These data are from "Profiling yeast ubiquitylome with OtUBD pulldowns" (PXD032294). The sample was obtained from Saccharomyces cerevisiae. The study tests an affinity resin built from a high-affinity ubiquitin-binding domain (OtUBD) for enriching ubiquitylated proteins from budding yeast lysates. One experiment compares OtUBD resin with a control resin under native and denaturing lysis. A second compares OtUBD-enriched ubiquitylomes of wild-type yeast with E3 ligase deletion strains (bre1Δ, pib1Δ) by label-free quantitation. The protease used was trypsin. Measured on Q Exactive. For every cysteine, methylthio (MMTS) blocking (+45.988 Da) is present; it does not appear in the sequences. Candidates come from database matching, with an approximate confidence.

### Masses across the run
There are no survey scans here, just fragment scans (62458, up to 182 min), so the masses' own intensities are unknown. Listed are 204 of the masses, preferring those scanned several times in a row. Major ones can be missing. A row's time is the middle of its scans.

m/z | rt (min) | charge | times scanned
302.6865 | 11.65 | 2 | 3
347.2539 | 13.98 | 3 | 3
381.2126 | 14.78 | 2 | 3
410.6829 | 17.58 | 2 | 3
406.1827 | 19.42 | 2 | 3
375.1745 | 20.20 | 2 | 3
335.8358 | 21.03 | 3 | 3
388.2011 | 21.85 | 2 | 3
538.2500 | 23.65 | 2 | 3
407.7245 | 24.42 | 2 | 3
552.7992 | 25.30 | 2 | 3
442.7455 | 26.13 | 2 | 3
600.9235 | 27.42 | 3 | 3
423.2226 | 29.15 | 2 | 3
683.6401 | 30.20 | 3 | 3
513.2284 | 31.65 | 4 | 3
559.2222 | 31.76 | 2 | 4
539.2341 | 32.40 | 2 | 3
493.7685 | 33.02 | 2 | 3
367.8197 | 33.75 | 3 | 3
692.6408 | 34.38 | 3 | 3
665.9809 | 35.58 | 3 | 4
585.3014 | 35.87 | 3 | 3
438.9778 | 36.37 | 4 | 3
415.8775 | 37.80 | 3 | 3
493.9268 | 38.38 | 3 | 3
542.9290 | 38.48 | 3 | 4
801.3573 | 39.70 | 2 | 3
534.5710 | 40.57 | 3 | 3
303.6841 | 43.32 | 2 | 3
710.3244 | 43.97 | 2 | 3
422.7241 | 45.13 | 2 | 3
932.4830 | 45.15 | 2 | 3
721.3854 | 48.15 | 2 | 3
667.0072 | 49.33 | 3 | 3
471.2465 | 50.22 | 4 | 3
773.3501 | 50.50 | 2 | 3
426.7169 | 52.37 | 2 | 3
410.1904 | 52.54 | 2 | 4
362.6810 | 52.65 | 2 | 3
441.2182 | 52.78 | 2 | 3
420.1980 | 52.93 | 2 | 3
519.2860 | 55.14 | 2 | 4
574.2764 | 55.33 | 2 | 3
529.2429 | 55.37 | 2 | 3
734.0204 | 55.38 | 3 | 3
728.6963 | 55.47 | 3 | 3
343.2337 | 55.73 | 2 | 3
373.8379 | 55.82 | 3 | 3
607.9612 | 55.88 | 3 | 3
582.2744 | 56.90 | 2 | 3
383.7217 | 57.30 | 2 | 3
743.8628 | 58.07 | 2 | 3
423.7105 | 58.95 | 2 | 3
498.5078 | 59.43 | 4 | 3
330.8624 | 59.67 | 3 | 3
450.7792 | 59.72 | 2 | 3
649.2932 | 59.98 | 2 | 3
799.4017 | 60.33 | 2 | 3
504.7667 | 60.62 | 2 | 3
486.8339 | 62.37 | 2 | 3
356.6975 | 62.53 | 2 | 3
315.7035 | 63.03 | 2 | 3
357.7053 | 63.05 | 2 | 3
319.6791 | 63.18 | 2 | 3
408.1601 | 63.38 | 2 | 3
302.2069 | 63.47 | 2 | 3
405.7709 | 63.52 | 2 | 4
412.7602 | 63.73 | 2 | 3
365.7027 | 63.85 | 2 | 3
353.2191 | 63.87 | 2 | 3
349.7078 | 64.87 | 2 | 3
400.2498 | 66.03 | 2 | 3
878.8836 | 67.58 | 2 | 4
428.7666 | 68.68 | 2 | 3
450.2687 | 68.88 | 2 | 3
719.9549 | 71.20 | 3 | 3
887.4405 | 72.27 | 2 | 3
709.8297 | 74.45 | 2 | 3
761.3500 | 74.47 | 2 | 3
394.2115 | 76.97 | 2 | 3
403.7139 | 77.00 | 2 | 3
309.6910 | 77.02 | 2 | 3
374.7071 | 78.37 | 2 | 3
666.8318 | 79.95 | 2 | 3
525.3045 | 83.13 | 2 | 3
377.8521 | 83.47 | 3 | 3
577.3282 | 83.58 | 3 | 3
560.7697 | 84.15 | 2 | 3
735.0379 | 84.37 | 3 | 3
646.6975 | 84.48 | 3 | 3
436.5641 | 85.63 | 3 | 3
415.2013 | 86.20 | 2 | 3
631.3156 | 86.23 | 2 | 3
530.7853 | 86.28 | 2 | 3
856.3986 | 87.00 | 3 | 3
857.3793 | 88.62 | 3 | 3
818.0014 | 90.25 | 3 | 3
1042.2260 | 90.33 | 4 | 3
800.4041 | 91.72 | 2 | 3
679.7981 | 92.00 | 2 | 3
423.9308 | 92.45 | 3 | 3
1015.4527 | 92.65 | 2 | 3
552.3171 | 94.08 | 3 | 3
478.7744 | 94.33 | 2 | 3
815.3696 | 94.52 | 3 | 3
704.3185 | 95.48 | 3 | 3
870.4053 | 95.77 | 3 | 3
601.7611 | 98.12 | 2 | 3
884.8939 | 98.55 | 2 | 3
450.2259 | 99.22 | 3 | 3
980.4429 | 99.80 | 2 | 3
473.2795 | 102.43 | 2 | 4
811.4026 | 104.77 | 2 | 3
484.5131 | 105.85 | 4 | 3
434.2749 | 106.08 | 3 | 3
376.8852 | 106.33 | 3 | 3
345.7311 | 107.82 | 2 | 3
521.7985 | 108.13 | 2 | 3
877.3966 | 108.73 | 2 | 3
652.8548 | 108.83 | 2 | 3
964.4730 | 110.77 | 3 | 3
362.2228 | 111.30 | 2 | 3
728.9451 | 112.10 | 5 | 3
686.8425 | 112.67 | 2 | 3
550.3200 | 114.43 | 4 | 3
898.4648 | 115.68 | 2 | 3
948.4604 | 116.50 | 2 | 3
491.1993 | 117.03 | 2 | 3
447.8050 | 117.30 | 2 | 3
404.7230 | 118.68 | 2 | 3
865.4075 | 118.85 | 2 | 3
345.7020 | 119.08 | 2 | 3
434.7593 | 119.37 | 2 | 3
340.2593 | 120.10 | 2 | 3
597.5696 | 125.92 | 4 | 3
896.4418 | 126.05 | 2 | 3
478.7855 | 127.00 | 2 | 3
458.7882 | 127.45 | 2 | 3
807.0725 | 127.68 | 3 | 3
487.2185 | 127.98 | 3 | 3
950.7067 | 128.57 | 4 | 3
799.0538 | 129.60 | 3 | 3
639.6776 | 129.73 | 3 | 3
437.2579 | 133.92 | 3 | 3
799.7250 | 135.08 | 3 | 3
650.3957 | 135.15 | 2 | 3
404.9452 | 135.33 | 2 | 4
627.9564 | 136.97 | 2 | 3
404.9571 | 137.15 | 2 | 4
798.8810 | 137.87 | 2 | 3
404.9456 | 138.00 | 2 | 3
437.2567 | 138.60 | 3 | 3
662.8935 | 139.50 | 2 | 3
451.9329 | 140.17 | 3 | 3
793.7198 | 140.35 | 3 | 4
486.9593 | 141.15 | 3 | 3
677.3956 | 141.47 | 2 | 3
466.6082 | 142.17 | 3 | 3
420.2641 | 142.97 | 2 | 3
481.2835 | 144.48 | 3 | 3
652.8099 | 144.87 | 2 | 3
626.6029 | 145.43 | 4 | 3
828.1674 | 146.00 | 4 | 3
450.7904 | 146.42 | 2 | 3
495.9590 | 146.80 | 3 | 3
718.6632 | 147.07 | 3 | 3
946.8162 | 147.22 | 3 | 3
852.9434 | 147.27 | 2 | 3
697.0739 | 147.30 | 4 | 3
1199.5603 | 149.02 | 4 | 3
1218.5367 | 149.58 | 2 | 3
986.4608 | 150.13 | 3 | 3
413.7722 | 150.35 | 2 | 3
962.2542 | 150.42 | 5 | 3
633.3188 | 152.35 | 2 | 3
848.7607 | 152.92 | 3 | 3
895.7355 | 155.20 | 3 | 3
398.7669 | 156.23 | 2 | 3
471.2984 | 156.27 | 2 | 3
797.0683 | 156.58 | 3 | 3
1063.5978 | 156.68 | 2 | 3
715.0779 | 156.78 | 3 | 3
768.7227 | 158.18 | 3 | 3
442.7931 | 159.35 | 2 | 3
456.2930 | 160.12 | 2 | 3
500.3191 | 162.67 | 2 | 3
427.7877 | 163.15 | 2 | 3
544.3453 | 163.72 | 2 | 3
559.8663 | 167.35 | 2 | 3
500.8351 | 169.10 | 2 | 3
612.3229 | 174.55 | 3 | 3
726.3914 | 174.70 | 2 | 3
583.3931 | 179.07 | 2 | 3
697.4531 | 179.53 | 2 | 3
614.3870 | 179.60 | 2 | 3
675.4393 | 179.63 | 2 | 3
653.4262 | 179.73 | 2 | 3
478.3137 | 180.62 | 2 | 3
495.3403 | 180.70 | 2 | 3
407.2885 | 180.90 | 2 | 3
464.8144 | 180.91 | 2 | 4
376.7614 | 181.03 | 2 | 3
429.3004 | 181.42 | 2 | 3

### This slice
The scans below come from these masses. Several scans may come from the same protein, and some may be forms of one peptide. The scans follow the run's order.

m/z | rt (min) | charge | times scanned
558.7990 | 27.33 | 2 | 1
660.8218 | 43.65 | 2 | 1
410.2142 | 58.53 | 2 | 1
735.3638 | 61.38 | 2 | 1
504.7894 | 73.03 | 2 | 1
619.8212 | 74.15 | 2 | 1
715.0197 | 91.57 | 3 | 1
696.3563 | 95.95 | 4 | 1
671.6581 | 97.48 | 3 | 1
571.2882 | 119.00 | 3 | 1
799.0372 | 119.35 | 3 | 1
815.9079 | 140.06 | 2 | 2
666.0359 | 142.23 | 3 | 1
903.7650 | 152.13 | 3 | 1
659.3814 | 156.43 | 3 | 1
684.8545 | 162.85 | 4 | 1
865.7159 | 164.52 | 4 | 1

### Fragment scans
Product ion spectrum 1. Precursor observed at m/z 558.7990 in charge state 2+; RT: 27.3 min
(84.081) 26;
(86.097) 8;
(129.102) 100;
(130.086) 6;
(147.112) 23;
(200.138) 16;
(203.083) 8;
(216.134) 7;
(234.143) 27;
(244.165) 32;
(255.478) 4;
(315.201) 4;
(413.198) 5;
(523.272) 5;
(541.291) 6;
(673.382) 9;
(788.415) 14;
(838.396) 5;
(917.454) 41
Best match: AKEDTGVTAPK
Posterior probability: 99%
Protein: Tricalbin-1 (TCB1, Q12466)
Annotation: 84.081 Imm-K-NH3 | 129.102 y1-H2O | 130.086 y1-NH3 | 147.112 y1 | 200.138 b2 | 244.165 y2 | 315.201 y3 | 523.272 y10^2+ | 673.382 y7 | 788.415 y8 | 917.454 y9

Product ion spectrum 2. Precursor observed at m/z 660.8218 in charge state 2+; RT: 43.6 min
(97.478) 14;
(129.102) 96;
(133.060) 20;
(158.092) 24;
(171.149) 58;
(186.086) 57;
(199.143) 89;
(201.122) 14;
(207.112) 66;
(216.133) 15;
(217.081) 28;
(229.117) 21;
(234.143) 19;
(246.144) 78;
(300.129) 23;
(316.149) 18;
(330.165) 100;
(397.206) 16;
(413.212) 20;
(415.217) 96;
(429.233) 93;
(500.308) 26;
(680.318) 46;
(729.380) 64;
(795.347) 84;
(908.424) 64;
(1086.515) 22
Best match: NANLIDGSTNSSK
Posterior probability: 99%
Protein: Factor arrest protein 10 (FAR10, Q06001)
Annotation: 129.102 y1-H2O | 158.092 a2 | 186.086 b2 | 216.133 y2-H2O | 234.143 y2 | 300.129 b3 | 413.212 b4 | 680.318 y7 | 795.347 y8 | 908.424 y9

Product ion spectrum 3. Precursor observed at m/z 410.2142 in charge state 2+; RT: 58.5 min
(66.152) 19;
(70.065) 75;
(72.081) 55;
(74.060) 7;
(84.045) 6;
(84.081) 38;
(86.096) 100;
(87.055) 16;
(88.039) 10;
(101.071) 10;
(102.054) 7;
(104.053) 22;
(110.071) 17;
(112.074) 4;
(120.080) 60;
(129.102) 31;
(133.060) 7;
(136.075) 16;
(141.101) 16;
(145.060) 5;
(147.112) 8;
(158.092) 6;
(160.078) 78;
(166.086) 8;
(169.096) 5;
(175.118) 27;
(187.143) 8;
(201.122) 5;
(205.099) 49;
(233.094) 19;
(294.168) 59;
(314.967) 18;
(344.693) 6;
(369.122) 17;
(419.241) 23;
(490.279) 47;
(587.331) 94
Best match: MTPAMIR
Posterior probability: 98%
Protein: Cytochrome c oxidase assembly factor 3, mitochondrial (COA3, Q3E7B2)
Annotation: 70.065 Imm-P | 74.060 Imm-T | 86.096 Imm-L/I | 104.053 Imm-M | 141.101 int PA-CO | 158.092 y1-NH3 | 169.096 int PA | 175.118 y1 | 205.099 a2 | 233.094 b2 | 294.168 y5^2+ | 344.693 y6^2+ | 419.241 y3 | 490.279 y4 | 587.331 y5

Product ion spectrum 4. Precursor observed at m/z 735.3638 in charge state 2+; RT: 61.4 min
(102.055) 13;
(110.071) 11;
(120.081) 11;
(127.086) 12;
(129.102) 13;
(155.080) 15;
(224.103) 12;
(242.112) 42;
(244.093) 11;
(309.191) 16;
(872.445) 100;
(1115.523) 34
Best match: GPSINEPANLNSEK
Posterior probability: 90%
Protein: SED5-binding protein 2 (SFB2, P53953)
Annotation: 102.055 Imm-E | 127.086 a2 | 129.102 y1-H2O | 155.080 b2 | 224.103 b3-H2O | 242.112 b3 | 244.093 int NE | 872.445 y8 | 1115.523 y10

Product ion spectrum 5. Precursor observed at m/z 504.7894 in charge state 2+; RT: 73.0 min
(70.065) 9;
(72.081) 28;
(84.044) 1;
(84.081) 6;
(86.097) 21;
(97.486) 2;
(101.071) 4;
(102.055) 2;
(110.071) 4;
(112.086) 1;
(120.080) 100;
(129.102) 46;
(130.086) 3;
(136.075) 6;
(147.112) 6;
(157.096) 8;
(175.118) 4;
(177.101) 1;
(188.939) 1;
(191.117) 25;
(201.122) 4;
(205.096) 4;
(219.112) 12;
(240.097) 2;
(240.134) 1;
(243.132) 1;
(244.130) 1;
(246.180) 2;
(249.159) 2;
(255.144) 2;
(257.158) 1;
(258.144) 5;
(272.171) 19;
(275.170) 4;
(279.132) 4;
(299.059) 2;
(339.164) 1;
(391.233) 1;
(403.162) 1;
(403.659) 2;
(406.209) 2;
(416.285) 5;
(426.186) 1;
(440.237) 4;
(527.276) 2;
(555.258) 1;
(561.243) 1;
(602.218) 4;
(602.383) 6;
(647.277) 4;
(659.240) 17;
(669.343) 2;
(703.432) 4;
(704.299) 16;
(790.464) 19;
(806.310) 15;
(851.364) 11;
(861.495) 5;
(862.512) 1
Best match: FASTSVGLVK
Posterior probability: 99%
Protein: Protein transport protein TIP20 (TIP20, P33891)
Annotation: 72.081 Imm-V | 84.081 Imm-K-NH3 | 86.097 Imm-L/I | 120.080 Imm-F | 129.102 y1-H2O | 130.086 y1-NH3 | 147.112 y1 | 157.096 int VG | 191.117 a2 | 219.112 b2 | 244.130 int SVG | 246.180 y2 | 416.285 y4 | 602.383 y6 | 703.432 y7 | 790.464 y8 | 861.495 y9

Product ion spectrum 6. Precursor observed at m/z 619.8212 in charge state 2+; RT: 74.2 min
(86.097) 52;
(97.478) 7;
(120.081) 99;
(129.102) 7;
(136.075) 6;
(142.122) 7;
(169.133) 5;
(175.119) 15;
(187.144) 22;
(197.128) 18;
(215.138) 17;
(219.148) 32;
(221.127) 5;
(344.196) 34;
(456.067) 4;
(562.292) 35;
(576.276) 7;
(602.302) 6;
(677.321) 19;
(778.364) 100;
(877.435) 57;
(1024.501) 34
Best match: LTFVTDTNTAR
Posterior probability: 99%
Protein: Putative zinc metalloproteinase YIL108W (YIL108W, P40483)
Annotation: 86.097 Imm-L/I | 120.081 Imm-F | 175.119 y1 | 187.144 a2 | 197.128 b2-H2O | 215.138 b2 | 344.196 b3-H2O | 562.292 y5 | 677.321 y6 | 778.364 y7 | 877.435 y8 | 1024.501 y9

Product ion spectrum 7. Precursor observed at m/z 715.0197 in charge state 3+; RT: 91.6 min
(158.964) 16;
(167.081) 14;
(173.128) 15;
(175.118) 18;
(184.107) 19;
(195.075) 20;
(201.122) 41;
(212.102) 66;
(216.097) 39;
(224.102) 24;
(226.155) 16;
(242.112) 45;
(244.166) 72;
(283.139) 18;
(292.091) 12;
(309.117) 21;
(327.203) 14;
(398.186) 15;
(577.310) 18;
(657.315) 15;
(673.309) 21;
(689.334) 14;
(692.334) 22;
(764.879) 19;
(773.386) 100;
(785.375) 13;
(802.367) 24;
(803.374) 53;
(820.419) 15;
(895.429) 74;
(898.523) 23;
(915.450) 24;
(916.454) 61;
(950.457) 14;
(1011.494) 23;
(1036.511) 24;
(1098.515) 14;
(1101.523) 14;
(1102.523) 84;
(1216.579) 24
Best match: GPSINEPANLNSEKDMASLR
Posterior probability: 90%
Protein: SED5-binding protein 2 (SFB2, P53953)
Annotation: 175.118 y1 | 224.102 b3-H2O | 242.112 b3 | 283.139 int PAN | 577.310 y5 | 689.334 y12^2+ | 692.334 y6 | 764.879 y14-NH3^2+ | 773.386 y14^2+ | 820.419 y7 | 1036.511 y9

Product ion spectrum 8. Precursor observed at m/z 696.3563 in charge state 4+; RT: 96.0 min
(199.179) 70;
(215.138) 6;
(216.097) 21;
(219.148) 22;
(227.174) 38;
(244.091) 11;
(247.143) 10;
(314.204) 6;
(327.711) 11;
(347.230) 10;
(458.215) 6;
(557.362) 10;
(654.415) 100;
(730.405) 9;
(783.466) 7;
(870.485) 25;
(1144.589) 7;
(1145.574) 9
Best match: LLSQEIKDVNNDKDDGQSEPPLSIK
Posterior probability: 90%
Protein: tRNA (adenine(58)-N(1))-methyltransferase non-catalytic subunit TRM6 (GCD10, P41814)
Annotation: 199.179 a2 | 216.097 int SQ | 227.174 b2 | 314.204 b3 | 327.711 y6^2+ | 347.230 y3 | 557.362 y5 | 654.415 y6 | 783.466 y7 | 870.485 y8

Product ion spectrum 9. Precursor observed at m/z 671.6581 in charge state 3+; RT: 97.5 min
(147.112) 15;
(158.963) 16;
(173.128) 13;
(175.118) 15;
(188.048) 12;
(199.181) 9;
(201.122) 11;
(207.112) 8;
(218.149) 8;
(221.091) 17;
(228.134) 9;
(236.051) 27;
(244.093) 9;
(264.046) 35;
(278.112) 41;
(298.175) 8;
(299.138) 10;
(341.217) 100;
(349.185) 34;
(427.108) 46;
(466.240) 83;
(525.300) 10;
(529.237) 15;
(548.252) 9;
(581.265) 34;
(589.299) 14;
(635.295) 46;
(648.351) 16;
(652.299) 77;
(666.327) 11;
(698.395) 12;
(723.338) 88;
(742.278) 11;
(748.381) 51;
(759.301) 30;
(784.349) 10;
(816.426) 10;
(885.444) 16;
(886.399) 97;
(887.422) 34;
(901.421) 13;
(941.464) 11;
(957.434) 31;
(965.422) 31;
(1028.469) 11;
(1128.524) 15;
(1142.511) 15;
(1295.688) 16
Best match: NCYYKPSILHLSGEGSAK
Posterior probability: 90%
Protein: Tricalbin-1 (TCB1, Q12466)
Annotation: 147.112 y1 | 201.122 y2-NH3 | 218.149 y2 | 236.051 a2 | 244.093 int GEG | 264.046 b2 | 298.175 int PSI | 427.108 b3 | 635.295 y7 | 648.351 y13^2+ | 748.381 y8 | 885.444 y9 | 1128.524 b9 | 1295.688 y13

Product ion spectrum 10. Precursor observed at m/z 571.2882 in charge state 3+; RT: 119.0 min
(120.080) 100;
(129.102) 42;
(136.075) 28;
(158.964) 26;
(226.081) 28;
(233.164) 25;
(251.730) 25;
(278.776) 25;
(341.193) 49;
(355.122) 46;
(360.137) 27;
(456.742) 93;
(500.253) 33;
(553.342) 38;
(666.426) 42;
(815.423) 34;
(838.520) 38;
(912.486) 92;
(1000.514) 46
Best match: ENEQIVSPCLIVHGK
Posterior probability: 90%
Protein: Putative zinc metalloproteinase YIL108W (YIL108W, P40483)
Annotation: 129.102 y1-H2O | 226.081 b2-H2O | 341.193 y3 | 355.122 b3-H2O | 360.137 int PCL | 456.742 y8^2+ | 500.253 y9^2+ | 553.342 y5 | 666.426 y6 | 815.423 y7 | 912.486 y8

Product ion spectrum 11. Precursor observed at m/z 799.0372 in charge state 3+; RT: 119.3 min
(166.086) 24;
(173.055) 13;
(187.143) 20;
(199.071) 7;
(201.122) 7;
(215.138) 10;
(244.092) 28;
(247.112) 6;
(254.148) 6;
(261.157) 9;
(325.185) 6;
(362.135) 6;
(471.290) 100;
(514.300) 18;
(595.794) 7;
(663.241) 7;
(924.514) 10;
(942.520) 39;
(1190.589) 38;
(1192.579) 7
Best match: VM[Oxidation]DWDSTSADDTIGTAEIPLNK
Posterior probability: 90%
Protein: Tricalbin-1 (TCB1, Q12466)
Annotation: 187.143 int TI-CO | 215.138 int TI | 247.112 b2 | 261.157 y2 | 325.185 int PLN | 362.135 b3 | 471.290 y4 | 663.241 b5 | 924.514 y9-H2O | 942.520 y9

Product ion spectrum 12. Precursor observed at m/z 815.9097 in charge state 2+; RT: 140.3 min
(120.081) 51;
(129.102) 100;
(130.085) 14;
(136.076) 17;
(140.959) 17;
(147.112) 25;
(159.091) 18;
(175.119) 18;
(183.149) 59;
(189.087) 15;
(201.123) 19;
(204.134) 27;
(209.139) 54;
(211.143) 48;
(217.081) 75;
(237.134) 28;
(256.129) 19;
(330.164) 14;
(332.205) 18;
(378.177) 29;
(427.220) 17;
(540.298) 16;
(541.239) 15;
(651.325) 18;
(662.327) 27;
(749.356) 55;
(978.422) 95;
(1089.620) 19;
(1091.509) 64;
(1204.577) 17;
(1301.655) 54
Best match: SELPLLNDSPFNER
Posterior probability: 99%
Protein: SED5-binding protein 2 (SFB2, P53953)
Annotation: 120.081 Imm-F | 175.119 y1 | 183.149 int LP-CO | 189.087 a2 | 211.143 int LP | 217.081 b2 | 330.164 b3 | 427.220 b4 | 540.298 b5 | 651.325 y11^2+ | 662.327 y5 | 749.356 y6 | 978.422 y8 | 1091.509 y9 | 1204.577 y10 | 1301.655 y11

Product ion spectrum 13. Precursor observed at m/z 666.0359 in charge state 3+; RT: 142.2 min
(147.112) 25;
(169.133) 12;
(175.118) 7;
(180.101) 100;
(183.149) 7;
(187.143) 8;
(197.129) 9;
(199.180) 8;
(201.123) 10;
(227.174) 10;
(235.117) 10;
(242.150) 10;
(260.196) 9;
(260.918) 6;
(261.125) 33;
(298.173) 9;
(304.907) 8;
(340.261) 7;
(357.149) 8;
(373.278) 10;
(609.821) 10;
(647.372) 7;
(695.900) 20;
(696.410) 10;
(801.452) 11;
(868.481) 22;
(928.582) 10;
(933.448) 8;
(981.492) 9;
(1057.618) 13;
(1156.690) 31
Best match: LM[Oxidation]TPFPHVETVNIQLLK
Posterior probability: 99%
Protein: Tricalbin-1 (TCB1, Q12466)
Annotation: 147.112 y1 | 187.143 y3^2+ | 197.129 b2-CH4SO | 199.180 int LL-CO | 201.123 int TV | 227.174 int LL | 235.117 int PH | 242.150 int IQ | 260.196 y2 | 261.125 b2 | 298.173 b3-CH4SO | 373.278 y3 | 647.372 y11^2+ | 695.900 y12^2+ | 868.481 y15^2+ | 928.582 y8 | 1057.618 y9 | 1156.690 y10

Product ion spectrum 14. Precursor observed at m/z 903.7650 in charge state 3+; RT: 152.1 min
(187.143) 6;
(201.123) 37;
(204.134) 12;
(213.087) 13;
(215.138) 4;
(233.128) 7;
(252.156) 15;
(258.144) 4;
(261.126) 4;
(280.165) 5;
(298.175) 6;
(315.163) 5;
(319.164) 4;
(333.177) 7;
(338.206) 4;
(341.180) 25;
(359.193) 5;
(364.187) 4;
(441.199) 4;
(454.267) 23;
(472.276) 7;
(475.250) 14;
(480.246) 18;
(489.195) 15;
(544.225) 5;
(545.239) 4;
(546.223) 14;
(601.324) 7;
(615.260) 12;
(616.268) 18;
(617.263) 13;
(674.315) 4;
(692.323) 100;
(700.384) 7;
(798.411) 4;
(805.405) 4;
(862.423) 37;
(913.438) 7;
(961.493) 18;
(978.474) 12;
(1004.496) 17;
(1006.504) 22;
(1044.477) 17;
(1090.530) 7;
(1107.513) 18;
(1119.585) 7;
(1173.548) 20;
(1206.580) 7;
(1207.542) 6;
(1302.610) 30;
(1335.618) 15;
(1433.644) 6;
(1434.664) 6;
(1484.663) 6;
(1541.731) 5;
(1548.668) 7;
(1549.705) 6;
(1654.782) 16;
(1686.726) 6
Best match: SIYPTVYSLHDMPDEVGLPDFEGK
Posterior probability: 99%
Protein: SED5-binding protein 2 (SFB2, P53953)
Annotation: 201.123 b2 | 204.134 y2 | 213.087 int PD | 280.165 int PTV-H2O | 298.175 int PTV | 315.163 y3-H2O | 333.177 y3 | 364.187 b3 | 441.199 int PDEV | 475.250 int IYPT | 480.246 y4 | 489.195 int PDFE | 674.315 y6-H2O | 692.323 y6 | 805.405 y7 | 862.423 y8 | 961.493 y9 | 1006.504 b9-H2O | 1090.530 y10 | 1173.548 y21^2+ | 1302.610 y12 | 1433.644 y13 | 1548.668 y14

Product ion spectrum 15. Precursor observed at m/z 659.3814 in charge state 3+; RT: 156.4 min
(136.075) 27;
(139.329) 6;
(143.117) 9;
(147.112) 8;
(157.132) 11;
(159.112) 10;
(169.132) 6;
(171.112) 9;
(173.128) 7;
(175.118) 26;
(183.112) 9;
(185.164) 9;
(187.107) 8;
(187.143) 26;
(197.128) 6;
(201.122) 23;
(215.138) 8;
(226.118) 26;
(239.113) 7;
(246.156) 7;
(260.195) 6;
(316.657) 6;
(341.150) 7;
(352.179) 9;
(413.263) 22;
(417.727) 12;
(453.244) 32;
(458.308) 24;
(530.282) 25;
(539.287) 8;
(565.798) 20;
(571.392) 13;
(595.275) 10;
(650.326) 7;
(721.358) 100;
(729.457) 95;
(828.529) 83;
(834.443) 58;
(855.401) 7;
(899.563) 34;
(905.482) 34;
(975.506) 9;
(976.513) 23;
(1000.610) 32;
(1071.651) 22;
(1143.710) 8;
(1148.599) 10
Best match: RYATASAIAATAVASLVLAR
Posterior probability: 99%
Protein: Large ribosomal subunit protein uL4A (RPL4A, P10664) (or a close relative)
Annotation: 136.075 Imm-Y | 143.117 int AV-CO | 171.112 int AV | 173.128 int SL-CO | 175.118 y1 | 183.112 int SL-H2O | 201.122 int SL | 246.156 y2 | 316.657 b6-H2O^2+ | 352.179 b7-H2O^2+ | 417.727 b8^2+ | 453.244 b9^2+ | 458.308 y4 | 530.282 b11-H2O^2+ | 539.287 b11^2+ | 565.798 b12-H2O^2+ | 571.392 y5 | 650.326 b6 | 721.358 b7 | 729.457 y7 | 828.529 y8 | 834.443 b8 | 899.563 y9 | 905.482 b9 | 976.513 b10 | 1000.610 y10 | 1071.651 y11 | 1148.599 b12

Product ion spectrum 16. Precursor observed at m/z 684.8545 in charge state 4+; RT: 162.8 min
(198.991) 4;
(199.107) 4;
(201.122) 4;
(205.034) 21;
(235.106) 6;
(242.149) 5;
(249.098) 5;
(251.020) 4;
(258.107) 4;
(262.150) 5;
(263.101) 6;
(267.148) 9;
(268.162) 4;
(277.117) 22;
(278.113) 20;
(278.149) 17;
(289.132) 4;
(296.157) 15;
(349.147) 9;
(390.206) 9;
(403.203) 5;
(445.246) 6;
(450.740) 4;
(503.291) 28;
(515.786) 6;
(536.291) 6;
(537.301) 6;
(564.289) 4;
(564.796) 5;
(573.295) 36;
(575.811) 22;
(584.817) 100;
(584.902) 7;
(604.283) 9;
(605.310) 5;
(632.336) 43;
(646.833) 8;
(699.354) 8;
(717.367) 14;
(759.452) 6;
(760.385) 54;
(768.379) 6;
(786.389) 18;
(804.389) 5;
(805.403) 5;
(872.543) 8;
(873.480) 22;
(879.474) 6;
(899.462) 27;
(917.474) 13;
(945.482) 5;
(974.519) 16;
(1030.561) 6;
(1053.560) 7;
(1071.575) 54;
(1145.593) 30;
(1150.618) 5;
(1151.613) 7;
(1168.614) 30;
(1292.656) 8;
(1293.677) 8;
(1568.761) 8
Best match: EHVHTISLLDFFEPPTLQEIQSR
Posterior probability: 99%
Protein: tRNA (adenine(58)-N(1))-methyltransferase non-catalytic subunit TRM6 (GCD10, P41814)
Annotation: 199.107 int PT | 201.122 int IS | 235.106 int DF-CO | 242.149 int LQ | 249.098 b2-H2O | 258.107 int QE | 262.150 y2 | 263.101 int DF | 277.117 int FE | 278.149 int PPT-H2O | 296.157 int PPT | 390.206 y3 | 503.291 y4 | 515.786 b9^2+ | 536.291 y9^2+ | 537.301 int PPTLQ | 564.289 b10-H2O^2+ | 564.796 b10-H2O^2+ iso1 | 573.295 b10^2+ | 575.811 y10-H2O^2+ | 584.817 y10^2+ | 604.283 b5 | 632.336 y5 | 646.833 b11^2+ | 699.354 b6-H2O | 717.367 b6 | 760.385 y6 | 786.389 b7-H2O | 804.389 b7 | 873.480 y7 | 899.462 b8-H2O | 917.474 b8 | 974.519 y8 | 1030.561 b9 | 1053.560 y9-H2O | 1071.575 y9 | 1145.593 b10 | 1150.618 y10-H2O | 1151.613 y10-NH3 | 1168.614 y10 | 1292.656 b11 | 1568.761 b13

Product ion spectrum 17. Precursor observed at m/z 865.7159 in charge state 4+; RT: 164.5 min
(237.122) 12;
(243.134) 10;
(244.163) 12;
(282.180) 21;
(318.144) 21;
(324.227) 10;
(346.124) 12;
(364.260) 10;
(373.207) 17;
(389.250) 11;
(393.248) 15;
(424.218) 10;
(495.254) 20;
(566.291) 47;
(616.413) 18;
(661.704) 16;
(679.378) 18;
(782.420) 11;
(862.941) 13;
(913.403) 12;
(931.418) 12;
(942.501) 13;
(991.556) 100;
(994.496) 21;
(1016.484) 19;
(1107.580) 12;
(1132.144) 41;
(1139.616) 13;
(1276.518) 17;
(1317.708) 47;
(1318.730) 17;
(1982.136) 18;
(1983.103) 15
Best match: GTITYYTSFYPALPVLTLEEIQDLDKVNKK
Posterior probability: 60%
Protein: Tricalbin-1 (TCB1, Q12466), if the peptide is right
Annotation: 244.163 a3 | 282.180 y7^3+ | 373.207 b4 | 389.250 y3 | 616.413 y5 | 991.556 y17^2+ | 1132.144 y20^2+
Another precursor seems to contribute: ATGQEMDVVSEEPLIEWLAANYK, 3+, precursor 865.09. Ions: 424.218 y3 | 495.254 y4 | 566.291 y5 | 679.378 y6 | 931.418 b9 | 994.496 y8 | 1107.580 y9 | 1317.708 y11

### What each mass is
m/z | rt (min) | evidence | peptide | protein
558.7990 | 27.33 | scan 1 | AKEDTGVTAPK | TCB1
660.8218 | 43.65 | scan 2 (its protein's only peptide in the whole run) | NANLIDGSTNSSK | FAR10 (rests on one peptide)
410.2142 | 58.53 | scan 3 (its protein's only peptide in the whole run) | MTPAMIR | COA3 (rests on one peptide)
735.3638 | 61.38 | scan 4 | GPSINEPANLNSEK | SFB2
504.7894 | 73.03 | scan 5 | FASTSVGLVK | TIP20
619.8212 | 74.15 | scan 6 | LTFVTDTNTAR | YIL108W
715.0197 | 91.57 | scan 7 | GPSINEPANLNSEKDMASLR | SFB2
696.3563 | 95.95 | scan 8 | LLSQEIKDVNNDKDDGQSEPPLSIK | GCD10
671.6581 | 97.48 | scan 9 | NCYYKPSILHLSGEGSAK | TCB1
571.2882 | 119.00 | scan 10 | ENEQIVSPCLIVHGK | YIL108W
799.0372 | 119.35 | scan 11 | VM[Oxidation]DWDSTSADDTIGTAEIPLNK | TCB1
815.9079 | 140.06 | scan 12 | SELPLLNDSPFNER | SFB2
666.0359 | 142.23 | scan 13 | LM[Oxidation]TPFPHVETVNIQLLK | TCB1
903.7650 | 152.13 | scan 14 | SIYPTVYSLHDMPDEVGLPDFEGK | SFB2
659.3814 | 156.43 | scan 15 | RYATASAIAATAVASLVLAR | RPL4A (or a close relative)
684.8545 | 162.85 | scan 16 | EHVHTISLLDFFEPPTLQEIQSR | GCD10
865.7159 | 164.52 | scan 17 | GTITYYTSFYPALPVLTLEEIQDLDKVNKK (uncertain) | TCB1, if the peptide is right

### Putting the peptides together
- Scans 1, 9, 11 and 13: 4 peptides of Tricalbin-1 (TCB1, Q12466). These scans cover residues 2-12, 306-322, 950-967 and 1062-1083 of its 1186 residues. Scan 17 may belong here too.
- Scans 4, 7, 12 and 14: 4 peptides of SED5-binding protein 2 (SFB2, P53953). These scans cover residues 707-730, 788-801 and 826-845 of its 876 residues.
- Scans 6 and 10: 2 peptides of Putative zinc metalloproteinase YIL108W (YIL108W, P40483). These scans cover residues 14-28 and 70-80 of its 696 residues.
- Scans 8 and 16: 2 peptides of tRNA (adenine(58)-N(1))-methyltransferase non-catalytic subunit TRM6 (GCD10, P41814). These scans cover residues 85-109 and 294-316 of its 478 residues.